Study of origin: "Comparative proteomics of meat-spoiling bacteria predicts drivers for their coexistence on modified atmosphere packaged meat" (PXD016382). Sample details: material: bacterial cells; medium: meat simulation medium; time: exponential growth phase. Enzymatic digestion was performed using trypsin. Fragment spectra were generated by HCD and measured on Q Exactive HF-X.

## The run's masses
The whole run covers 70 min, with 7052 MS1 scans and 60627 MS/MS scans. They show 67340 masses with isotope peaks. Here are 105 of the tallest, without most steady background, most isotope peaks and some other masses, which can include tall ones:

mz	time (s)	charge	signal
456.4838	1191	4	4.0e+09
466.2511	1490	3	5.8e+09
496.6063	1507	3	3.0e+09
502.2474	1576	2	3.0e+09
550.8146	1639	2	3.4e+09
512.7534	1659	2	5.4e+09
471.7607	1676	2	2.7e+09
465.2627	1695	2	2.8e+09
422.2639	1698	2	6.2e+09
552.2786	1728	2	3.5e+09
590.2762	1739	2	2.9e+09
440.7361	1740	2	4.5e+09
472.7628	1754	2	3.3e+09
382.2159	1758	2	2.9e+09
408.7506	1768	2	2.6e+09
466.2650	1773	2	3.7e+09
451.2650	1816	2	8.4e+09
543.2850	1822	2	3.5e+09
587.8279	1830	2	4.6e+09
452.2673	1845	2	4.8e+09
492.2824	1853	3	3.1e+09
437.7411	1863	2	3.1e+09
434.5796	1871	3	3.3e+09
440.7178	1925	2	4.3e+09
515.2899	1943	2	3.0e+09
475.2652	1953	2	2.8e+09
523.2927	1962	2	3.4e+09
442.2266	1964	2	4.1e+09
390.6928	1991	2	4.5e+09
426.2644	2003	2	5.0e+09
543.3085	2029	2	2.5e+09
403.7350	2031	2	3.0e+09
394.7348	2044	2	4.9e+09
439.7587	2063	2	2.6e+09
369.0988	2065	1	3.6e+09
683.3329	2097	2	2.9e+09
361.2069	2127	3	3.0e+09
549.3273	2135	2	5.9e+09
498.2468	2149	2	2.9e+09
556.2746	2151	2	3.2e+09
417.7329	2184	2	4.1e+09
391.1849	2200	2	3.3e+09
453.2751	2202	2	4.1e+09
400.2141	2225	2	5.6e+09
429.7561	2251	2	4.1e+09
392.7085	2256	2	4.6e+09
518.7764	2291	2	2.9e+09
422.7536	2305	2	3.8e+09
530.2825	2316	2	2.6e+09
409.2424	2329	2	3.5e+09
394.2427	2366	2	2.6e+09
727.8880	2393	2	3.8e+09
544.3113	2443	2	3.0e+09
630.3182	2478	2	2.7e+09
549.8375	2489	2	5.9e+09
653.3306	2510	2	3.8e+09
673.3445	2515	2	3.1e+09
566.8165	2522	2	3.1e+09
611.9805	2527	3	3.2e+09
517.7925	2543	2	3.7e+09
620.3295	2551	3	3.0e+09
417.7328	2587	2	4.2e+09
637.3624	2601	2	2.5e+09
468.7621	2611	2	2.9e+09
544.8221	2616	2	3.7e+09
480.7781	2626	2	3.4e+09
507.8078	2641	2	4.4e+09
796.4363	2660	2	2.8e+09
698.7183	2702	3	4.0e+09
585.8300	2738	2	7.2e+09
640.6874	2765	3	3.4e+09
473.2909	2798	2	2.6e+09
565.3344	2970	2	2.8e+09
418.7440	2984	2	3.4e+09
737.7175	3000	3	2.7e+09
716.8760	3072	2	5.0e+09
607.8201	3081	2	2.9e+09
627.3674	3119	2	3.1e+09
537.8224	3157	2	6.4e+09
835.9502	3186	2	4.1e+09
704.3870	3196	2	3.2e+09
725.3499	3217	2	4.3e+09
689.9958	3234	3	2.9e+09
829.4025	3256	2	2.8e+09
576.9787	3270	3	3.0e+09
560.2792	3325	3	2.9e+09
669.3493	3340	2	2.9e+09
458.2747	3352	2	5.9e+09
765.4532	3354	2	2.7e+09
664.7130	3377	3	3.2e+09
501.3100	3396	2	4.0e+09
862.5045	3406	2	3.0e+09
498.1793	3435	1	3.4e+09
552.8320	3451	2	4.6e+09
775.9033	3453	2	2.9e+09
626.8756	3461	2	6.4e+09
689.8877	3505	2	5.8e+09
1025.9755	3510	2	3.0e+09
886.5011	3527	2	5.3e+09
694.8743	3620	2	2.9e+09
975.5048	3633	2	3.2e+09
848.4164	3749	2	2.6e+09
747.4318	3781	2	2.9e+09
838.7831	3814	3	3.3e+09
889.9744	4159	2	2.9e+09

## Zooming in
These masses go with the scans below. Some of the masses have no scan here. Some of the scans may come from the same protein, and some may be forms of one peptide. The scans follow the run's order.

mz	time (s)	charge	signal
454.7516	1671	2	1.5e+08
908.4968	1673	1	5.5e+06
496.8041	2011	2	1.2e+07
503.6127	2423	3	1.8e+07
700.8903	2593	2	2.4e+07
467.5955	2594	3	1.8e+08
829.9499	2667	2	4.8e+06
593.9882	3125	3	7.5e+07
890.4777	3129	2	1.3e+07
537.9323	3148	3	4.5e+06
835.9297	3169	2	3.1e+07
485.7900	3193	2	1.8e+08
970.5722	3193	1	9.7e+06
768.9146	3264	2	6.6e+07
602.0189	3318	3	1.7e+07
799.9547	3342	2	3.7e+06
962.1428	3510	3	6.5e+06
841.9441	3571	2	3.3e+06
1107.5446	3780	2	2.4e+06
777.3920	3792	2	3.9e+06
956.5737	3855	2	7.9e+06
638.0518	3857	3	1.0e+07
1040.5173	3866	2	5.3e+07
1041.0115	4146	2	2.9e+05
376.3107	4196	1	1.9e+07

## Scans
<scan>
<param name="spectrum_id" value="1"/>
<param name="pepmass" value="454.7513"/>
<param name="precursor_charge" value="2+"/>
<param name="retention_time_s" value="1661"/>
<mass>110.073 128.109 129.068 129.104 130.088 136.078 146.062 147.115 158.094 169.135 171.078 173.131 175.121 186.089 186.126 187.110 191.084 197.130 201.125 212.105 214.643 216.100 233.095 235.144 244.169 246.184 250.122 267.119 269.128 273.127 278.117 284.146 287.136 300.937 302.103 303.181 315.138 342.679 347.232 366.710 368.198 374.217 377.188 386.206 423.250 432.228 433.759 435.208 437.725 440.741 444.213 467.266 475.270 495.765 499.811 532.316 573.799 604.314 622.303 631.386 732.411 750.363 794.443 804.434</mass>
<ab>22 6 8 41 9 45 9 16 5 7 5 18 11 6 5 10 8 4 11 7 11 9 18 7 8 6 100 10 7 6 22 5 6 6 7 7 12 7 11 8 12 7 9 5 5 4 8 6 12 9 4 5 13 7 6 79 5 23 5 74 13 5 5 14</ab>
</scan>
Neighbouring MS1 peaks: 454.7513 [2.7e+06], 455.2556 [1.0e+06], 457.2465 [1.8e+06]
Peaks accounted for: y1 = 147.115; y2 = 246.184; y3 = 347.232; y5 = 532.316; y6 = 631.386; y7 = 794.443; b2 = 278.117; b3 = 377.188; y1-H2O = 129.104; y1-NH3 = 130.088; a2 = 250.122; internal GQ-CO = 158.094; internal TV-CO = 173.131; internal GQ = 186.089; internal TV = 201.125; internal VGQT = 386.206; immonium Y = 136.078
Putative IDs:
* NYVGQTVK (prob. 0.99)
Further peaks fit a co-eluting peptide: TNADDIKETAAGR [z=3] - y1 = 175.121; b2 = 216.100; y3 = 303.181; y4 = 374.217; y5 = 475.270; y6 = 604.314; y7 = 732.411

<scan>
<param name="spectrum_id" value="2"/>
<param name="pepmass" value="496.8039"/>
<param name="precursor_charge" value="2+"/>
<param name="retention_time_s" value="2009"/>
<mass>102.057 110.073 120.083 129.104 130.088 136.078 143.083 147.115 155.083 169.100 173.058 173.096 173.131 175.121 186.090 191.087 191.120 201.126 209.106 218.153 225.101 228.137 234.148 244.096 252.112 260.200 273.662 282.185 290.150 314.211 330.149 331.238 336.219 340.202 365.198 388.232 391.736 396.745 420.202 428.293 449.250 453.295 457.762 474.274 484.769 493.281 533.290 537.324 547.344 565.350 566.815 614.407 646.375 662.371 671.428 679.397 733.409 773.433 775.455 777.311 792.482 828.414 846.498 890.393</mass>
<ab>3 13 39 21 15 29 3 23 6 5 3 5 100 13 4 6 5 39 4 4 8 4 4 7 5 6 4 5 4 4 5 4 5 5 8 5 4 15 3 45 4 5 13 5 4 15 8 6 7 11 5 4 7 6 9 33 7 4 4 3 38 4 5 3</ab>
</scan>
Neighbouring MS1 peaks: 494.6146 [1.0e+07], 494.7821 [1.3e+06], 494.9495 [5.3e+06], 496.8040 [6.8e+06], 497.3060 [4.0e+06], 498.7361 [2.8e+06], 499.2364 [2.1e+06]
Peaks accounted for: y1 = 147.115; y2 = 260.200; y3 = 331.238; y4 = 428.293; y5 = 565.350; y6 = 679.397; y6^2 = 340.202; y7 = 792.482; y7^2 = 396.745; b2 = 201.126; b3 = 314.211; b6 = 662.371; b7 = 733.409; b8 = 846.498; y1-H2O = 129.104; y1-NH3 = 130.088; y7-NH3 = 775.455; y7-NH3^2 = 388.232; a2 = 173.131; internal PA = 169.100; internal IN = 228.137; internal NH = 252.112; internal PAI = 282.185; internal INH = 365.198; internal NHPA = 420.202; immonium H = 110.073
Putative IDs:
* SLINHPAIK (prob. 0.99)

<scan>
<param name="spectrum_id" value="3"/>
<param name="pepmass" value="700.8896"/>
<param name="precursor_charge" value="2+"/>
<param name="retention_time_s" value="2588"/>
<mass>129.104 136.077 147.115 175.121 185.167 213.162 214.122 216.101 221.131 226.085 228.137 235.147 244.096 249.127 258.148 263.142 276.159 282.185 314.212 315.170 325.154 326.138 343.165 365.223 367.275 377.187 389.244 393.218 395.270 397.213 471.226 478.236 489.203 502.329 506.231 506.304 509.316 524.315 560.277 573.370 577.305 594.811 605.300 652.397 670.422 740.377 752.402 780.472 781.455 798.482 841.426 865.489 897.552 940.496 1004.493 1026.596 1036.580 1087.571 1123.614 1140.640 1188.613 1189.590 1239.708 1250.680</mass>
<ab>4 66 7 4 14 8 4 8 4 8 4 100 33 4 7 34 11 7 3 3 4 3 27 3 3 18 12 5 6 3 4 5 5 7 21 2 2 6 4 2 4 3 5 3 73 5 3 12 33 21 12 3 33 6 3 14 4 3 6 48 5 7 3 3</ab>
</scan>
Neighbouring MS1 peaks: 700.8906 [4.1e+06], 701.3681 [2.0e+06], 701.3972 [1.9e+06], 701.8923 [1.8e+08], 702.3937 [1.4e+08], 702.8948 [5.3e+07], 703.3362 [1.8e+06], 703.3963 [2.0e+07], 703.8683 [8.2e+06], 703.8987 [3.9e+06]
Peaks accounted for: y1 = 175.121; y6 = 740.377; y7 = 841.426; y8 = 940.496; y9 = 1087.571; y10 = 1188.613; y10^2 = 594.811; b2 = 213.162; b3 = 314.212; a2 = 185.167
Putative IDs:
* LVTFVTGEEHIR (prob. 0.90)

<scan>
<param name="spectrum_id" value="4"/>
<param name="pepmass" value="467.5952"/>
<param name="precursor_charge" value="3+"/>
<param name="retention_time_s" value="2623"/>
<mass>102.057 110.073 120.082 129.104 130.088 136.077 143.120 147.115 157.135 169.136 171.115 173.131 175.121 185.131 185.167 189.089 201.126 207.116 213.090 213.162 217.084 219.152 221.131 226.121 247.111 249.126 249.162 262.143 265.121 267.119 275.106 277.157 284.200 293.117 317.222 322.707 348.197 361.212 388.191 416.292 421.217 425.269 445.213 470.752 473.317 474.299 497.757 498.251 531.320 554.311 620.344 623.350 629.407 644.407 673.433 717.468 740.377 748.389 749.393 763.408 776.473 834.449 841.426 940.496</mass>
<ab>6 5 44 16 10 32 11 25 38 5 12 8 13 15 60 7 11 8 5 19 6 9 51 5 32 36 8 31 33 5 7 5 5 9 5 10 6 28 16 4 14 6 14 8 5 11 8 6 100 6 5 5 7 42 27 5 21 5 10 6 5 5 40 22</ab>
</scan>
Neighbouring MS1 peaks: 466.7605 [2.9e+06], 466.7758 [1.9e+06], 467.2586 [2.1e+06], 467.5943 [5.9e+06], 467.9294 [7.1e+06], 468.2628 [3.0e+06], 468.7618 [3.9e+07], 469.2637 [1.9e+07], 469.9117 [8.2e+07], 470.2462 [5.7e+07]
The same neutral mass as scan 3, at another charge. Recurring here: scan 3's b2, y1, y6, y7 and y8.
Peaks accounted for: y1 = 175.121; y3 = 425.269; y4 = 554.311; y6 = 740.377; y7 = 841.426; y7^2 = 421.217; y8 = 940.496; y8^2 = 470.752; b2 = 213.162; a2 = 185.167; internal VTF = 348.197; immonium E = 102.057; immonium H = 110.073; immonium F = 120.082
Putative IDs:
* LVTFVTGEEHIR (prob. 0.99)

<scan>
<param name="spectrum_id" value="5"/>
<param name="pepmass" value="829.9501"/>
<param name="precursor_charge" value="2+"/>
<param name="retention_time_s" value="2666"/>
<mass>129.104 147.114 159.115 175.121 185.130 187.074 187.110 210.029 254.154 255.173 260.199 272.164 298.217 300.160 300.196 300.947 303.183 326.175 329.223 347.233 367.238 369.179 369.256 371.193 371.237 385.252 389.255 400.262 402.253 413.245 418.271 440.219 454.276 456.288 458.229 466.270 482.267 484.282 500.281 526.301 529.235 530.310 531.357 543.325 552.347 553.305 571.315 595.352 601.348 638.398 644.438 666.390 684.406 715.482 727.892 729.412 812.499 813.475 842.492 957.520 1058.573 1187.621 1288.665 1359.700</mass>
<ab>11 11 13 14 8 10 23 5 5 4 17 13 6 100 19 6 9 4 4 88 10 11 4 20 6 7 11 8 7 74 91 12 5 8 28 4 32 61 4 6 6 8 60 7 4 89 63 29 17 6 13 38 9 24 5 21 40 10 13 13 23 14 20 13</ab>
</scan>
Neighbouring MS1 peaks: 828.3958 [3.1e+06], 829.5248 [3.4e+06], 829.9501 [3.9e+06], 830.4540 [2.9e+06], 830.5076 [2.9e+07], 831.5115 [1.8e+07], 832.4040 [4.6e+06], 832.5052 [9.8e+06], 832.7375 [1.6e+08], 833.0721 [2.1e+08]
Peaks accounted for: y1 = 175.121; y2 = 303.183; y3 = 402.253; y4 = 530.310; y5 = 601.348; y6 = 729.412; y7 = 842.492; y8 = 957.520; y9 = 1058.573; y10 = 1187.621; y11 = 1288.665; y12 = 1359.700; b2 = 187.110; b3 = 300.196; b4 = 371.237; y13-H2O^2 = 727.892; b5-H2O = 454.276; a2 = 159.115
Putative IDs:
* SVLATETDIQAQVQR (prob. 0.99)

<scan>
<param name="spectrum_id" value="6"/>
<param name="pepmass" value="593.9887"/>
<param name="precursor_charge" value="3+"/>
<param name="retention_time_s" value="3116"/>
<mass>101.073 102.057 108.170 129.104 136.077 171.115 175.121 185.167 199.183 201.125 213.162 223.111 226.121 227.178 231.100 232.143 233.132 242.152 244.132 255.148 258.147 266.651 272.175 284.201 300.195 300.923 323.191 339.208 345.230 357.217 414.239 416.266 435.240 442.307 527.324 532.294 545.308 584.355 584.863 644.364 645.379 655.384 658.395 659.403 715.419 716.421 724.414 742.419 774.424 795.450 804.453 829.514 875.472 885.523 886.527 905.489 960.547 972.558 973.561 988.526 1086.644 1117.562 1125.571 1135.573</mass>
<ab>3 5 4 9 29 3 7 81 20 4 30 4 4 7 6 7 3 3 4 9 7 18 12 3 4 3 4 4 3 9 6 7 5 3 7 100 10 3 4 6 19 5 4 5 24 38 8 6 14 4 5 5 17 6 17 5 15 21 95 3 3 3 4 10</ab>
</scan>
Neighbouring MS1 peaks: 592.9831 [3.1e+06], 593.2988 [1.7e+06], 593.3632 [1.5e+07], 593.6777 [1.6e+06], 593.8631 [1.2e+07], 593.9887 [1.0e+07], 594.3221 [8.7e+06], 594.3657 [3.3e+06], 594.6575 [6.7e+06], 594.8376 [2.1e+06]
Peaks accounted for: y1 = 175.121; y2 = 272.175; y3 = 435.240; y4 = 532.294; y4^2 = 266.651; y5 = 645.379; y5^2 = 323.191; y6 = 774.424; y7 = 875.472; y9 = 1125.571; b2 = 244.132; b4 = 414.239; b5 = 527.324; b6 = 655.384; b7 = 742.419; b8 = 905.489; b10 = 1135.573; y2-NH3 = 255.148; b2-H2O = 226.121; b7-H2O = 724.414; b9-H2O = 988.526; b10-H2O = 1117.562; internal GLL = 284.201; immonium Q = 101.073; immonium E = 102.057; immonium Y = 136.077
Putative IDs:
* DKGLLQSYTELPYPR (prob. 0.95)
Further peaks fit a co-eluting peptide: VISGLGLEAIGR [z=2] - b2 = 213.162; y2 = 232.143; b3 = 300.195; y3 = 345.230; b4 = 357.217; y4 = 416.266; y5 = 545.308; y6 = 658.395; y7 = 715.419; y9 = 885.523; y10 = 972.558

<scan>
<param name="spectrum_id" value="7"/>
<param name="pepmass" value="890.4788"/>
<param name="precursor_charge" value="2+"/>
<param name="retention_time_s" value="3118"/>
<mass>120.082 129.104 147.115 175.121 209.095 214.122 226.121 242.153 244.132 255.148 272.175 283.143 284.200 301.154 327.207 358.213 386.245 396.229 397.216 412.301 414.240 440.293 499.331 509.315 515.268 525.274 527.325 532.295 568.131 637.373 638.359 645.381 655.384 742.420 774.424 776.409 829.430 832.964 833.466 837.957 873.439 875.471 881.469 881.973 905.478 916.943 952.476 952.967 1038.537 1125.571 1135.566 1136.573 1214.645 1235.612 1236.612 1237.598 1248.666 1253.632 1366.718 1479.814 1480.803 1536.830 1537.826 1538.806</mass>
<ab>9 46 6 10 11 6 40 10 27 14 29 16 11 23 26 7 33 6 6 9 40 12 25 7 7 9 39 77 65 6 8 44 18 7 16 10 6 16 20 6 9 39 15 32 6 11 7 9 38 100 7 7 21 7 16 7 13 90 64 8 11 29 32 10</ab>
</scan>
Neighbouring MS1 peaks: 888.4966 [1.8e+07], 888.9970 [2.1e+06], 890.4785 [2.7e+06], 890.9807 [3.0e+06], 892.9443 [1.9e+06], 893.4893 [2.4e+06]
Same neutral mass as scan 6, in a different charge state and at about the same time. Shared peaks include that scan's b8, y1, y2, y4, y5, y6, y7 and y9.
Peaks accounted for: y1 = 175.121; y2 = 272.175; y4 = 532.295; y5 = 645.381; y6 = 774.424; y7 = 875.471; y8 = 1038.537; y9 = 1125.571; y10 = 1253.632; y11 = 1366.718; y12 = 1479.814; y13 = 1536.830; y14^2 = 832.964; b2 = 244.132; b3 = 301.154; b4 = 414.240; b5 = 527.325; b6 = 655.384; b7 = 742.420; b8 = 905.478; b11 = 1248.666; y2-NH3 = 255.148; y4-NH3 = 515.268; y10-H2O = 1235.612; y10-NH3 = 1236.612; b2-H2O = 226.121; b3-H2O = 283.143; b4-H2O = 396.229; b4-NH3 = 397.216; b5-H2O = 509.315; b6-H2O = 637.373; b6-NH3 = 638.359; a4 = 386.245; a5 = 499.331; p-H2O^2 = 881.469; p-NH3^2 = 881.973; internal LQ = 242.153; internal GLL = 284.200; y14^2 M+1 = 833.466; y13 M+1 = 1537.826
Putative IDs:
* DKGLLQSYTELPYPR (prob. 0.99)

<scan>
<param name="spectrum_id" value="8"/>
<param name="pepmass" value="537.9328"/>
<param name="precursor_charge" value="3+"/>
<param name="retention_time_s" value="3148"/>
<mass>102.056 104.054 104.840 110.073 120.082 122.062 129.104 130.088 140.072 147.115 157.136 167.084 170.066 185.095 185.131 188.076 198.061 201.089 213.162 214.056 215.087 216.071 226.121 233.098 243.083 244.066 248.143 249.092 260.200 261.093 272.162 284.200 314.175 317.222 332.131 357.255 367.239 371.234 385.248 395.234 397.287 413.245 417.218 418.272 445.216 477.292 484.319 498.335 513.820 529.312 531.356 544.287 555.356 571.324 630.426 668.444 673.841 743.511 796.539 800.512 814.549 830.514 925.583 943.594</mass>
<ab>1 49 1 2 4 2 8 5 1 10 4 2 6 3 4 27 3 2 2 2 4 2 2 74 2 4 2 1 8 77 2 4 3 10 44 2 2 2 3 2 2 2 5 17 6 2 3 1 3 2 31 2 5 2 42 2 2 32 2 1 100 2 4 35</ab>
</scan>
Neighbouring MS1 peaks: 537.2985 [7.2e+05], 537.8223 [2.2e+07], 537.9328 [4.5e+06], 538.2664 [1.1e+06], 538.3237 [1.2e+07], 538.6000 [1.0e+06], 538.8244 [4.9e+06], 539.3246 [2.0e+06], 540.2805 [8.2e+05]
Peaks accounted for: y1 = 147.115; y2 = 260.200; b2 = 249.092; y1-H2O = 129.104; y1-NH3 = 130.088; y10-NH3^2 = 673.841; immonium M = 104.054; immonium H = 110.073; immonium F = 120.082
Putative IDs:
* TM(ox)QWLHNYFDLK (prob. 0.90)

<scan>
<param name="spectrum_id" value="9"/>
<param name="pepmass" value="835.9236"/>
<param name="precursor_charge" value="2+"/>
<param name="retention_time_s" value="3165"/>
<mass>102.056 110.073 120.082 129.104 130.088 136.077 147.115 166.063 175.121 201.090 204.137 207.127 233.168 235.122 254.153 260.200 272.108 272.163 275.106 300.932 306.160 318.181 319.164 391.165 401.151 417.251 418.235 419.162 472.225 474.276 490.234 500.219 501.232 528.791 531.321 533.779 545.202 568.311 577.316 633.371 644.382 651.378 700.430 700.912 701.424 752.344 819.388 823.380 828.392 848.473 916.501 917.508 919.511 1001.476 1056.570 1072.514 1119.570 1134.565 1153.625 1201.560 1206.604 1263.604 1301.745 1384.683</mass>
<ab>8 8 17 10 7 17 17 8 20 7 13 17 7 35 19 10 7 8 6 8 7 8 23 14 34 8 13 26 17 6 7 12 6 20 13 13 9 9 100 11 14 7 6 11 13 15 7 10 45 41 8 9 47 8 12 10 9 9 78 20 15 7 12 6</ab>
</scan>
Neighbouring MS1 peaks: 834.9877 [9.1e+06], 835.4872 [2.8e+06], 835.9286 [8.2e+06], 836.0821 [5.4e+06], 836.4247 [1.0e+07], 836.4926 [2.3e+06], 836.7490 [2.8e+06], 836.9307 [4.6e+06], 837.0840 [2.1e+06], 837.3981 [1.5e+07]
Peaks accounted for: y1 = 175.121; y3 = 417.251; y4 = 474.276; y6 = 644.382; y8 = 848.473; y9 = 919.511; y10 = 1056.570; y10^2 = 528.791; y11 = 1153.625; y11^2 = 577.316; b2 = 275.106; b4 = 419.162; b7 = 752.344; b8 = 823.380; y11-H2O^2 = 568.311; b4-H2O = 401.151; b5-H2O = 500.219; a4 = 391.165; internal PH-CO = 207.127; internal PH = 235.122; internal PHA = 306.160; immonium E = 102.056; immonium H = 110.073; immonium F = 120.082; immonium Y = 136.077
Putative IDs:
* (pyro)-QYGSVPHAGFGLGLER (prob. 0.90)

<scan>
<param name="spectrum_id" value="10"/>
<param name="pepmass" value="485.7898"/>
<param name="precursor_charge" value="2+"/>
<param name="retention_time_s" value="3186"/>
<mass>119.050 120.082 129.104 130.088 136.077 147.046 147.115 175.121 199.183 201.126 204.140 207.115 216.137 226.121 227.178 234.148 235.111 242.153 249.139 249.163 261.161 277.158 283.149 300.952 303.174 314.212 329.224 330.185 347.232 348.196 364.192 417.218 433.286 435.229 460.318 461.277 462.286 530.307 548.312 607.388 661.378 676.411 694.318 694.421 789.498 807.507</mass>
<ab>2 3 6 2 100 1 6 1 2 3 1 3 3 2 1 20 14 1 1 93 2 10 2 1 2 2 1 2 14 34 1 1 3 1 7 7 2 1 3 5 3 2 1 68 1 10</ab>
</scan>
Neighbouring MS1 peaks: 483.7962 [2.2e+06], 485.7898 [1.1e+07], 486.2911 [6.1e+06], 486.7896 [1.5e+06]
Peaks accounted for: y1 = 147.115; y2 = 234.148; y3 = 347.232; y4 = 460.318; y5 = 607.388; y6 = 694.421; y7 = 807.507; b2 = 277.158; b3 = 364.192; y1-H2O = 129.104; y1-NH3 = 130.088; y2-H2O = 216.137; y3-H2O = 329.224; y6-H2O = 676.411; y7-H2O = 789.498; a2 = 249.163; internal LI-CO = 199.183; internal IS = 201.126; internal SF-CO = 207.115; internal LI = 227.178; internal SF = 235.111; internal FL = 261.161; internal LIS = 314.212; internal ISF-H2O = 330.185; internal ISF = 348.196; immonium F = 120.082; immonium Y = 136.077
Putative IDs:
* YISFLISK (prob. 0.99)

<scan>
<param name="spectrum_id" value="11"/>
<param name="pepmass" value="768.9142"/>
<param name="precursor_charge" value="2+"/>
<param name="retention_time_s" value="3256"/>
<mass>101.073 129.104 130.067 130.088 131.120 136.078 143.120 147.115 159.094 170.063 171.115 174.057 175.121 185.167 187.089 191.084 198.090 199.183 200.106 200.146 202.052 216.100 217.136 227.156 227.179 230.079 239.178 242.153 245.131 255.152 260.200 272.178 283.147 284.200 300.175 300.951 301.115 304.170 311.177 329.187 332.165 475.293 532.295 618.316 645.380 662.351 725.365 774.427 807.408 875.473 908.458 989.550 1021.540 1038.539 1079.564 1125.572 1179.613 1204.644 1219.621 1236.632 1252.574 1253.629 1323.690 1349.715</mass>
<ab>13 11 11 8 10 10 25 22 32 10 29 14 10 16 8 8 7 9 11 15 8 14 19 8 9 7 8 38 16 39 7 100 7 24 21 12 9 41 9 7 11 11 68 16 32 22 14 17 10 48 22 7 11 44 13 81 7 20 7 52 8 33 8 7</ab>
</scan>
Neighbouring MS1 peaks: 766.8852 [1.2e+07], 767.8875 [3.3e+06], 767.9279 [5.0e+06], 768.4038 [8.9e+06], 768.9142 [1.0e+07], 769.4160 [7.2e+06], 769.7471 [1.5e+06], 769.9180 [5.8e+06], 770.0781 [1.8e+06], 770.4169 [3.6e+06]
Relative to scan 7, the neutral mass is about 243.13 Da lighter. Shared peaks include scan 7's y2, y4, y5, y6, y7, y8, y9 and y10. Shifted by that mass: scan 7's b4 to 171.115 (b2 here), b5 to 284.200 (b3 here).
Peaks accounted for: y1 = 175.121; y2 = 272.178; y4 = 532.295; y5 = 645.380; y6 = 774.427; y7 = 875.473; y8 = 1038.539; y9 = 1125.572; y10 = 1253.629; b2 = 171.115; b3 = 284.200; y10-H2O^2 = 618.316; a2 = 143.120; internal LQS-H2O = 311.177; internal LQS = 329.187; immonium Q = 101.073; immonium Y = 136.078
Putative IDs:
* GLLQSYTELPYPR (prob. 0.99)

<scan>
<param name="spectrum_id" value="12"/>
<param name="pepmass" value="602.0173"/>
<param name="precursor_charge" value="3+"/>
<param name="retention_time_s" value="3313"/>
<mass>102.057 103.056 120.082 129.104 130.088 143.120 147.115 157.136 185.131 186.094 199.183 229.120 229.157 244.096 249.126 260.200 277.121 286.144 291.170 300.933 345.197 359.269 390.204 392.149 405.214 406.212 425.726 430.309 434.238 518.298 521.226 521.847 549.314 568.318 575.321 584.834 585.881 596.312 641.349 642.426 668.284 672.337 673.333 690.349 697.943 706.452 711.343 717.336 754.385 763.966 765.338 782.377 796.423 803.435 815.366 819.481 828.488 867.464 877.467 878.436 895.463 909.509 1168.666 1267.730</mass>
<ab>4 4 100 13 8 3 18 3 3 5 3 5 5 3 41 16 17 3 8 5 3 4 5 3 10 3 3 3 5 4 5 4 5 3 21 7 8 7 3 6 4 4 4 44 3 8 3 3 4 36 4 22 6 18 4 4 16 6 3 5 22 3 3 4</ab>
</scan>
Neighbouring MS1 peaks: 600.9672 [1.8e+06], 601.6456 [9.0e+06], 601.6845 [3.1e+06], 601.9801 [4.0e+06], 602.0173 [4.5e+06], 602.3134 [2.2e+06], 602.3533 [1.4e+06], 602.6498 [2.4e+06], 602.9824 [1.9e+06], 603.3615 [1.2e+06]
Peaks accounted for: y1 = 147.115; y2 = 260.200; y3 = 359.269; y4 = 430.309; y9^2 = 521.847; y10^2 = 585.881; y11^2 = 642.426; y12^2 = 706.452; y13^2 = 763.966; y14^2 = 828.488; b2 = 277.121; b3 = 392.149; y1-H2O = 129.104; y1-NH3 = 130.088; y12-NH3^2 = 697.943; y14-H2O^2 = 819.481; a2 = 249.126; internal IA-CO = 157.136; internal IA = 185.131; internal DQ = 244.096; immonium E = 102.057; immonium F = 120.082
Putative IDs:
* FEDQLQRPVFIAVLK at M+1 (prob. 0.99)

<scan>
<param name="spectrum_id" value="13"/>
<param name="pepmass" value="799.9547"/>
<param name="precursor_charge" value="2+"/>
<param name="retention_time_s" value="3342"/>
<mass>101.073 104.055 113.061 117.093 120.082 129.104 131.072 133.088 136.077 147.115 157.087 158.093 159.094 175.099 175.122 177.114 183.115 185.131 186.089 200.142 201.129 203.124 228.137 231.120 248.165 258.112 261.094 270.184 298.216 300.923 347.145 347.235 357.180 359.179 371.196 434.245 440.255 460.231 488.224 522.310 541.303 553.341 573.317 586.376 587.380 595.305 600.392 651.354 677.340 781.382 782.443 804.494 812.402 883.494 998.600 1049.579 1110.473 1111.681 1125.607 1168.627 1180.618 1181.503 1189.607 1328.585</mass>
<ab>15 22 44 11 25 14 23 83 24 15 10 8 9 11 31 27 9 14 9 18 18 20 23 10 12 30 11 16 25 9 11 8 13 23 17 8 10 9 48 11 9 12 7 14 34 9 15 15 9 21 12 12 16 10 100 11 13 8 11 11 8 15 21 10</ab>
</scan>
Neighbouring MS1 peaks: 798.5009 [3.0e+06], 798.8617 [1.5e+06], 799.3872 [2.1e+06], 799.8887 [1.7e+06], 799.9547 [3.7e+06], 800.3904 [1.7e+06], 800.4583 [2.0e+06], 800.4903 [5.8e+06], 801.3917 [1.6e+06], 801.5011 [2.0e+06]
Peaks accounted for: y1 = 147.115; y9 = 998.600; y10 = 1111.681; b2 = 231.120; b3 = 359.179; b4 = 488.224; y1-H2O = 129.104; y2-H2O = 200.142; y2-NH3 = 201.129; a2 = 203.124; a4 = 460.231; internal VQE = 357.180; internal QEI = 371.196; internal PTIQ = 440.255; internal PTIQI = 553.341; immonium Q = 101.073; immonium M = 104.055
Putative IDs:
* MVQEIPTIQIIDAK (prob. 0.80)

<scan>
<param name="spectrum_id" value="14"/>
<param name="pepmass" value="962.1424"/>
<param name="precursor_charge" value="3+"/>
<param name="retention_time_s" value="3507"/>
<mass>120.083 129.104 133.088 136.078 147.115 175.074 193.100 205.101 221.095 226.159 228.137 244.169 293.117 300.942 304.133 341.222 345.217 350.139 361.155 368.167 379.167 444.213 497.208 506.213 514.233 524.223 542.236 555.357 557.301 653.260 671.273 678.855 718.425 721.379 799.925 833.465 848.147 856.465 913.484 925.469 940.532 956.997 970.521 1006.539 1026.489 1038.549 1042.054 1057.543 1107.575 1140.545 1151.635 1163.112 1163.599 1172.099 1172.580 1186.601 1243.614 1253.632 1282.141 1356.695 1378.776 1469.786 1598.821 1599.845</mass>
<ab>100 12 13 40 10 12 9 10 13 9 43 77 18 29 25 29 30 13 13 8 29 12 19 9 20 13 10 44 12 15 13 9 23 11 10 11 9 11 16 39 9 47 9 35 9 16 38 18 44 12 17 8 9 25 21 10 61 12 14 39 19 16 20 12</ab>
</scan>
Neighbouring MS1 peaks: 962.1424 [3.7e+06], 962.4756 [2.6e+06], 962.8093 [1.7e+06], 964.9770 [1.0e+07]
Peaks accounted for: y1 = 147.115; y2 = 244.169; y3 = 345.217; y5 = 555.357; y6 = 718.425; y8 = 970.521; y9 = 1057.543; y10 = 1186.601; y11 = 1243.614; y12 = 1356.695; y12^2 = 678.855; y13 = 1469.786; y14 = 1598.821; y14^2 = 799.925; y15^2 = 856.465; y16^2 = 913.484; y17^2 = 956.997; y18^2 = 1006.539; y19^2 = 1042.054; y20^2 = 1107.575; y21^2 = 1172.099; y22^2 = 1253.632; y23^2 = 1282.141; b2 = 175.074; b4 = 379.167; b5 = 542.236; b6 = 671.273; b19^2 = 1026.489; y1-H2O = 129.104; y2-H2O = 226.159; b3-H2O = 304.133; b4-H2O = 361.155; b5-H2O = 524.223; b6-H2O = 653.260; internal GY-CO = 193.100; internal FG = 205.101; internal GY = 221.095; internal NI = 228.137; internal YE = 293.117; internal GYE = 350.139; internal FGY = 368.167; internal SNIE = 444.213; internal FGYE = 497.208; immonium F = 120.083; immonium Y = 136.078
Putative IDs:
* SSFGYEMAVSNIEIIGESHDYPITPK (prob. 0.99)

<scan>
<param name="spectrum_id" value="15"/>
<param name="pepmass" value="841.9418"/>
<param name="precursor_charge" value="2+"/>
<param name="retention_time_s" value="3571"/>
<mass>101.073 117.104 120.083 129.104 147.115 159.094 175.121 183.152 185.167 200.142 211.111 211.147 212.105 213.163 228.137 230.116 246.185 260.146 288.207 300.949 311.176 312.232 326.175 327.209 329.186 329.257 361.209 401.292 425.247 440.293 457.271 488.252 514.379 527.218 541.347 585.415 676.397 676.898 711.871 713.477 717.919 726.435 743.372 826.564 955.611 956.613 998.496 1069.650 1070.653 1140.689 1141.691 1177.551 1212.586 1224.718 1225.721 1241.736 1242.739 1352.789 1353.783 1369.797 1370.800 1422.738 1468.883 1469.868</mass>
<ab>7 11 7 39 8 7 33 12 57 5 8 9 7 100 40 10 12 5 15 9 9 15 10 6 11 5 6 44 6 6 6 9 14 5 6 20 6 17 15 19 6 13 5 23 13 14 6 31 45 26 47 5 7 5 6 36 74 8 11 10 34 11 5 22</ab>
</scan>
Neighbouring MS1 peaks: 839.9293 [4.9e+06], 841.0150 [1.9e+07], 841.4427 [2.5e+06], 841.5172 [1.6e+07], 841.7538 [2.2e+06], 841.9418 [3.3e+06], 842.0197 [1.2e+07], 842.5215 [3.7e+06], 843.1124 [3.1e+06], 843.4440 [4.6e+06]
Peaks accounted for: y1 = 147.115; y2 = 246.185; y3 = 361.209; y8 = 998.496; y10 = 1212.586; y12 = 1422.738; y12^2 = 711.871; b2 = 260.146; y1-H2O = 129.104; y4-NH3 = 457.271; immonium F = 120.083
Putative IDs:
* KMPLDVDFDFIDVK at M+1 (prob. 0.80)

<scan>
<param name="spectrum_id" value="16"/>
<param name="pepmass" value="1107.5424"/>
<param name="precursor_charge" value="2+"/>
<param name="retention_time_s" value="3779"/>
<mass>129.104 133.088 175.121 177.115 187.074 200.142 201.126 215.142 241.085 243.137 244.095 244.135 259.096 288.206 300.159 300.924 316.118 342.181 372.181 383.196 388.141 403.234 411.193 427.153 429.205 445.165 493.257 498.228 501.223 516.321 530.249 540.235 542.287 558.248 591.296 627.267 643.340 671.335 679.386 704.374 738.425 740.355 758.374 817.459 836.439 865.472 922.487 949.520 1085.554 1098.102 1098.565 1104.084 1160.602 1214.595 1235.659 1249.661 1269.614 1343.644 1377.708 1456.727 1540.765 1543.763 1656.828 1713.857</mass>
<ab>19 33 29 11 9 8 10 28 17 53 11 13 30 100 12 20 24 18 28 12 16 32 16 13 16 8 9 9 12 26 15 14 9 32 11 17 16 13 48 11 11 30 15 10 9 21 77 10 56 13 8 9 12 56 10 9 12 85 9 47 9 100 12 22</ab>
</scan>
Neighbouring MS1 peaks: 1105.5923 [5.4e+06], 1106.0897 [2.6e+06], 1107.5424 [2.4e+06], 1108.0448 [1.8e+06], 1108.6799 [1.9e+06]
Peaks accounted for: y1 = 175.121; y2 = 288.206; y3 = 403.234; y4 = 516.321; y5 = 679.386; y6 = 865.472; y7 = 922.487; y8 = 1085.554; y9 = 1214.595; y10 = 1343.644; y11 = 1456.727; y12 = 1543.763; y13 = 1656.828; y14 = 1713.857; b2 = 243.137; b3 = 372.181; b4 = 501.223; b5 = 558.248; b6 = 671.335; b7 = 758.374; b5-H2O = 540.235; b7-H2O = 740.355; a2 = 215.142; a5 = 530.249; a6 = 643.340; internal EG = 187.074; internal LS = 201.126; internal EE-H2O = 241.085; internal EE = 259.096; internal EGL = 300.159; internal EEG = 316.118; internal EEE = 388.141; internal EEGL = 429.205; internal EEEG = 445.165
Putative IDs:
* IEEEGLSLEEYGWYLDLR (prob. 0.90)

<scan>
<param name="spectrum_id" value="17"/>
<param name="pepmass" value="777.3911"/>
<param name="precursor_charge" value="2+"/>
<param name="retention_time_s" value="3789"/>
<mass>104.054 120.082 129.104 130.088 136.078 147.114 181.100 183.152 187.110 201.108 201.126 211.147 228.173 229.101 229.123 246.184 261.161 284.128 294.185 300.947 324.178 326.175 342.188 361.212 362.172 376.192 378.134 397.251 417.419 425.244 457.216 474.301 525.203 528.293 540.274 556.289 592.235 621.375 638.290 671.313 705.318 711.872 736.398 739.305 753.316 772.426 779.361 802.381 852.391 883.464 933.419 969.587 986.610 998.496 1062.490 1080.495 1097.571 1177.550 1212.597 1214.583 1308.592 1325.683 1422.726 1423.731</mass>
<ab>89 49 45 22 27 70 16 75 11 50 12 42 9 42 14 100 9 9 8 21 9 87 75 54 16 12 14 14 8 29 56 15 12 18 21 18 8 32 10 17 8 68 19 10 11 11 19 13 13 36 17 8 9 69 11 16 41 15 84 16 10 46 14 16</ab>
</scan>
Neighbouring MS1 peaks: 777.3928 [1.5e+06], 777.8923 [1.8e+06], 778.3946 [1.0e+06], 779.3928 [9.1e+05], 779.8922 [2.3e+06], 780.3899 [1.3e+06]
Peaks accounted for: y1 = 147.114; y2 = 246.184; y3 = 361.212; y4 = 474.301; y5 = 621.375; y6 = 736.398; y7 = 883.464; y8 = 998.496; y9 = 1097.571; y10 = 1212.597; y11 = 1325.683; y12 = 1422.726; y12^2 = 711.872; b2 = 229.101; b3 = 342.188; b4 = 457.216; b5 = 556.289; b6 = 671.313; b8 = 933.419; b9 = 1080.495; b11 = 1308.592; y1-H2O = 129.104; y1-NH3 = 130.088; y2-H2O = 228.173; y9-H2O^2 = 540.274; b3-H2O = 324.178; b9-H2O = 1062.490; a2 = 201.108; a5 = 528.293; internal PL-CO = 183.152; internal LD-CO = 201.126; internal PL = 211.147; internal LD = 229.123; internal FI = 261.161; internal PLD = 326.175; internal DFI = 376.192; internal DFD = 378.134; internal PLDV = 425.244; internal DFDF = 525.203; immonium M = 104.054; immonium F = 120.082; y12 M+1 = 1423.731
Putative IDs:
* MPLDVDFDFIDVK (prob. 0.99)

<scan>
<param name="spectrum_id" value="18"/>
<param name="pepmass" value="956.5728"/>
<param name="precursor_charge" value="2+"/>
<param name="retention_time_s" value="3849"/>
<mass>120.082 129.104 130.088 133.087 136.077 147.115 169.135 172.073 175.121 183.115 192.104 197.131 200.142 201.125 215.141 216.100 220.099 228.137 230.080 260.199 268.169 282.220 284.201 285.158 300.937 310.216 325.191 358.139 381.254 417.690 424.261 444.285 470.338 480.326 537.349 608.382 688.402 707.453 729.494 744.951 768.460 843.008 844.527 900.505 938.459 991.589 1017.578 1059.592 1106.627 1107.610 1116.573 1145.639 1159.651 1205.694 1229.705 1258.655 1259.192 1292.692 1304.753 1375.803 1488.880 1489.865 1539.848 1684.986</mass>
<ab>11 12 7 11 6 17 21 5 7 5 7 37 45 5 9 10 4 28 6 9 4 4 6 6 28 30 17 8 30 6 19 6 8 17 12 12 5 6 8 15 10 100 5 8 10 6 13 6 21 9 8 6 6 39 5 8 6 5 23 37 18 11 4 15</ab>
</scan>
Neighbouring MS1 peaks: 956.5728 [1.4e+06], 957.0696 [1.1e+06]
Peaks accounted for: y1 = 147.115; y2 = 260.199; y6 = 729.494; y7 = 844.527; y8 = 991.589; y9 = 1106.627; y10 = 1205.694; y11 = 1304.753; y12 = 1375.803; y12^2 = 688.402; y13 = 1488.880; y13^2 = 744.951; y15 = 1684.986; y15^2 = 843.008; b2 = 228.137; b3 = 325.191; b4 = 424.261; b5 = 537.349; b6 = 608.382; b7 = 707.453; b14 = 1539.848; y1-H2O = 129.104; y1-NH3 = 130.088; a2 = 200.142; internal PV-CO = 169.135; internal PV = 197.131; internal VIA = 284.201; internal LPV = 310.216; internal PVIA = 381.254; internal PVIAV = 480.326; immonium F = 120.082
Putative IDs:
* NLPVIAVVDFDKLDLIK (prob. 0.99)

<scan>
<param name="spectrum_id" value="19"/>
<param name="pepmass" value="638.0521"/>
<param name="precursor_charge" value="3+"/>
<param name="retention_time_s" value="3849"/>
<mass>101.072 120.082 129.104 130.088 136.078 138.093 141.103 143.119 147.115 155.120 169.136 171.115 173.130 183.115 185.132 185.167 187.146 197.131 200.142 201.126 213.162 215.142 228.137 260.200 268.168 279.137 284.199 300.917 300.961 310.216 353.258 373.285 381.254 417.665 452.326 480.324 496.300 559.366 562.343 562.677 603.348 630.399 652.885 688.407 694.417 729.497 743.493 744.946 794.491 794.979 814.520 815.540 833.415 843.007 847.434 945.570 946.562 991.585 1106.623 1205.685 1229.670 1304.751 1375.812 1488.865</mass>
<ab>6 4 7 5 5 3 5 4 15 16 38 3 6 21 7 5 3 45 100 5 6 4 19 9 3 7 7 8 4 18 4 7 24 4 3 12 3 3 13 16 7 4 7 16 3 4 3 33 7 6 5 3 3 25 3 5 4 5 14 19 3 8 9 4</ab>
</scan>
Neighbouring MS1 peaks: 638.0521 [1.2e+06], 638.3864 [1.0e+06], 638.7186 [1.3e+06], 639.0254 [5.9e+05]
The same neutral mass as scan 18, at another charge and at about the same time. Shared peaks include that scan's y8, y9, y10, y11, y12, y12^2, y13^2 and y15^2.
Peaks accounted for: y1 = 147.115; y2 = 260.200; y3 = 373.285; y3^2 = 187.146; y6 = 729.497; y8 = 991.585; y8^2 = 496.300; y9 = 1106.623; y10 = 1205.685; y10^2 = 603.348; y11 = 1304.751; y11^2 = 652.885; y12 = 1375.812; y12^2 = 688.407; y13^2 = 744.946; y15^2 = 843.007; y15^3 = 562.343; b2 = 228.137; y1-H2O = 129.104; y1-NH3 = 130.088; a2 = 200.142; internal AV-CO = 143.119; internal PV-CO = 169.136; internal AV = 171.115; internal IA = 185.132; internal VI-CO = 185.167; internal PV = 197.131; internal VI = 213.162; internal VIA = 284.199; internal LPV = 310.216; internal PVIA = 381.254; internal PVIAV = 480.324; immonium F = 120.082; y15^3 M+1 = 562.677
Putative IDs:
* NLPVIAVVDFDKLDLIK (prob. 0.99)

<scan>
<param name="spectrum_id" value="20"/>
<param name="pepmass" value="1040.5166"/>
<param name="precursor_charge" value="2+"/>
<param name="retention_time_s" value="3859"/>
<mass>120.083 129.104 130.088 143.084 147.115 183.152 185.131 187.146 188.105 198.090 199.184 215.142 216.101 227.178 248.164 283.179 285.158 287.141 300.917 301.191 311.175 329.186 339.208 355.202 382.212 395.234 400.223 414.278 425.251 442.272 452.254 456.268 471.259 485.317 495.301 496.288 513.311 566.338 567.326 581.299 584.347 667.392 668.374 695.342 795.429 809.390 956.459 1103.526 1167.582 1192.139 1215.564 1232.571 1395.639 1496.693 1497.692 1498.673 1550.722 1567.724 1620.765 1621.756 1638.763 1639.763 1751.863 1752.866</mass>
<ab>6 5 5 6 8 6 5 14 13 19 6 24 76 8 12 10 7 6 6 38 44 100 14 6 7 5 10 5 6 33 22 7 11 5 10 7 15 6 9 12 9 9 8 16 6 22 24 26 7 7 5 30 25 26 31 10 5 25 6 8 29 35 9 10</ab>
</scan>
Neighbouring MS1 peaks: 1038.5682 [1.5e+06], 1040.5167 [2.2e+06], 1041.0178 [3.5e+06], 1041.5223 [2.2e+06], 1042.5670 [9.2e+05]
Peaks accounted for: y1 = 147.115; y2 = 248.164; y3 = 395.234; y4 = 452.254; y5 = 581.299; y6 = 695.342; y7 = 809.390; y8 = 956.459; y9 = 1103.526; y10 = 1232.571; y11 = 1395.639; y12 = 1496.693; y13 = 1567.724; y14 = 1638.763; y15 = 1751.863; b2 = 216.101; b3 = 329.186; b4 = 442.272; b5 = 513.311; b6 = 584.347; y1-H2O = 129.104; y1-NH3 = 130.088; y14-H2O = 1620.765; b2-H2O = 198.090; b3-H2O = 311.175; b5-H2O = 495.301; b5-NH3 = 496.288; b6-H2O = 566.338; b6-NH3 = 567.326; b7-H2O = 667.392; b7-NH3 = 668.374; a2 = 188.105; a3 = 301.191; a4 = 414.278; a5 = 485.317; internal AA = 143.084; internal IA = 185.131; internal TL-CO = 187.146; internal LI-CO = 199.184; internal TL = 215.142; internal LI = 227.178; immonium F = 120.083; y12 M+1 = 1497.692; y14-H2O M+1 = 1621.756; y14 M+1 = 1639.763; y15 M+1 = 1752.866
Putative IDs:
* NTLIAATYEFFNNEGFTK (prob. 0.99)

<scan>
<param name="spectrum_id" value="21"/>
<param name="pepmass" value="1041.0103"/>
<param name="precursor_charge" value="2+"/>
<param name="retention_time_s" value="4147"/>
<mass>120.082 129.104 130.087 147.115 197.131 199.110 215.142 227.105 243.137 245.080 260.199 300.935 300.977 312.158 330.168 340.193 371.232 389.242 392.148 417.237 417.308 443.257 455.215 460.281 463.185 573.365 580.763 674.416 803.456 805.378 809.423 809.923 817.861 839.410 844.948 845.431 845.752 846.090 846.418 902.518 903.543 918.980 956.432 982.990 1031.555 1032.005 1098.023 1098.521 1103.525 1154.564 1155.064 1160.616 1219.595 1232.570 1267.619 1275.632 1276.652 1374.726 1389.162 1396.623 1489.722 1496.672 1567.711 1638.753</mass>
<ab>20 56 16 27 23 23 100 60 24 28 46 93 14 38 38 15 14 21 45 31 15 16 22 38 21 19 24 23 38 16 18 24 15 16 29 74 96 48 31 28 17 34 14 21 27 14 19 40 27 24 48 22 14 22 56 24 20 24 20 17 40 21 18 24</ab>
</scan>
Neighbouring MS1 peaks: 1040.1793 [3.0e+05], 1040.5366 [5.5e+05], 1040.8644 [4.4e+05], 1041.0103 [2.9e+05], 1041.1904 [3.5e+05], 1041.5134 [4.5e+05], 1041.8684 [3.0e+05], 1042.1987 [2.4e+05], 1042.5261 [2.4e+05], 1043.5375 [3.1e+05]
Against scan 20, the neutral mass is about 0.99 Da heavier. Recurring here: that scan's y1, y9, y10, y12, y13 and y14. Moved by the same mass: scan 20's b3 to 330.168, b4 to 443.257.
Peaks accounted for: y1 = 147.115; y8 = 956.432; y9 = 1103.525; y10 = 1232.570; y12 = 1496.672; y13 = 1567.711; y14 = 1638.753; b3 = 330.168; b4 = 443.257; y1-H2O = 129.104; y1-NH3 = 130.087; b3-H2O = 312.158; p-H2O^2 = 1032.005; immonium F = 120.082
Putative IDs:
* N(deam)TLIAATYEFFNNEGFTK (prob. 0.90)

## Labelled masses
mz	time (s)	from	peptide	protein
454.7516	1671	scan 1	NYVGQTVK	asnS
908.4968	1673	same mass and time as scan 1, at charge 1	NYVGQTVK	asnS
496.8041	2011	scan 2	SLINHPAIK	hpt
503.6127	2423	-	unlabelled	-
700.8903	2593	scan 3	LVTFVTGEEHIR	asnS
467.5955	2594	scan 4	LVTFVTGEEHIR	asnS
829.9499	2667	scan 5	SVLATETDIQAQVQR	hpt
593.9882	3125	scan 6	DKGLLQSYTELPYPR	asnS
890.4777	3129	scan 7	DKGLLQSYTELPYPR	asnS
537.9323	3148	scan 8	TM(ox)QWLHNYFDLK	hpt
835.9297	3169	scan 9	(pyro)-QYGSVPHAGFGLGLER	asnS
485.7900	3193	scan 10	YISFLISK	asnS
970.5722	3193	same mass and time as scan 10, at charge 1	YISFLISK	asnS
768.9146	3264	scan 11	GLLQSYTELPYPR	asnS
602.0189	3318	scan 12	FEDQLQRPVFIAVLK at M+1	hpt
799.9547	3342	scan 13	MVQEIPTIQIIDAK (uncertain)	asnS, if the peptide is right
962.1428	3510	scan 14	SSFGYEMAVSNIEIIGESHDYPITPK	asnS
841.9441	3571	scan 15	KMPLDVDFDFIDVK at M+1 (uncertain)	hpt, if the peptide is right
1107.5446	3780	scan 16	IEEEGLSLEEYGWYLDLR	asnS
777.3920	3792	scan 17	MPLDVDFDFIDVK	hpt
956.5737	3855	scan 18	NLPVIAVVDFDKLDLIK	hpt
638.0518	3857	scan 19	NLPVIAVVDFDKLDLIK	hpt
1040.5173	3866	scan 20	NTLIAATYEFFNNEGFTK	asnS
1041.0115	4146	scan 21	N(deam)TLIAATYEFFNNEGFTK	asnS
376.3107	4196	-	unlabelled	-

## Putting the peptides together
- Scans 1, 3, 4, 6, 7, 9, 10, 11, 14, 16, 20 and 21: 9 peptides of Asparagine--tRNA ligase (asnS, A0AB35G0Q0). These scans cover residues 15-22, 86-111, 139-156, 246-253, 268-282 and 376-421 of its 435 residues. Scan 13 may belong here too.
- Scans 2, 5, 8, 12, 17, 18 and 19: 6 peptides of Hypoxanthine phosphoribosyltransferase (hpt, A0AB35FZI5). These scans cover residues 3-26, 35-49, 62-74, 112-123 and 171-187 of its 187 residues. Scan 15 may belong here too.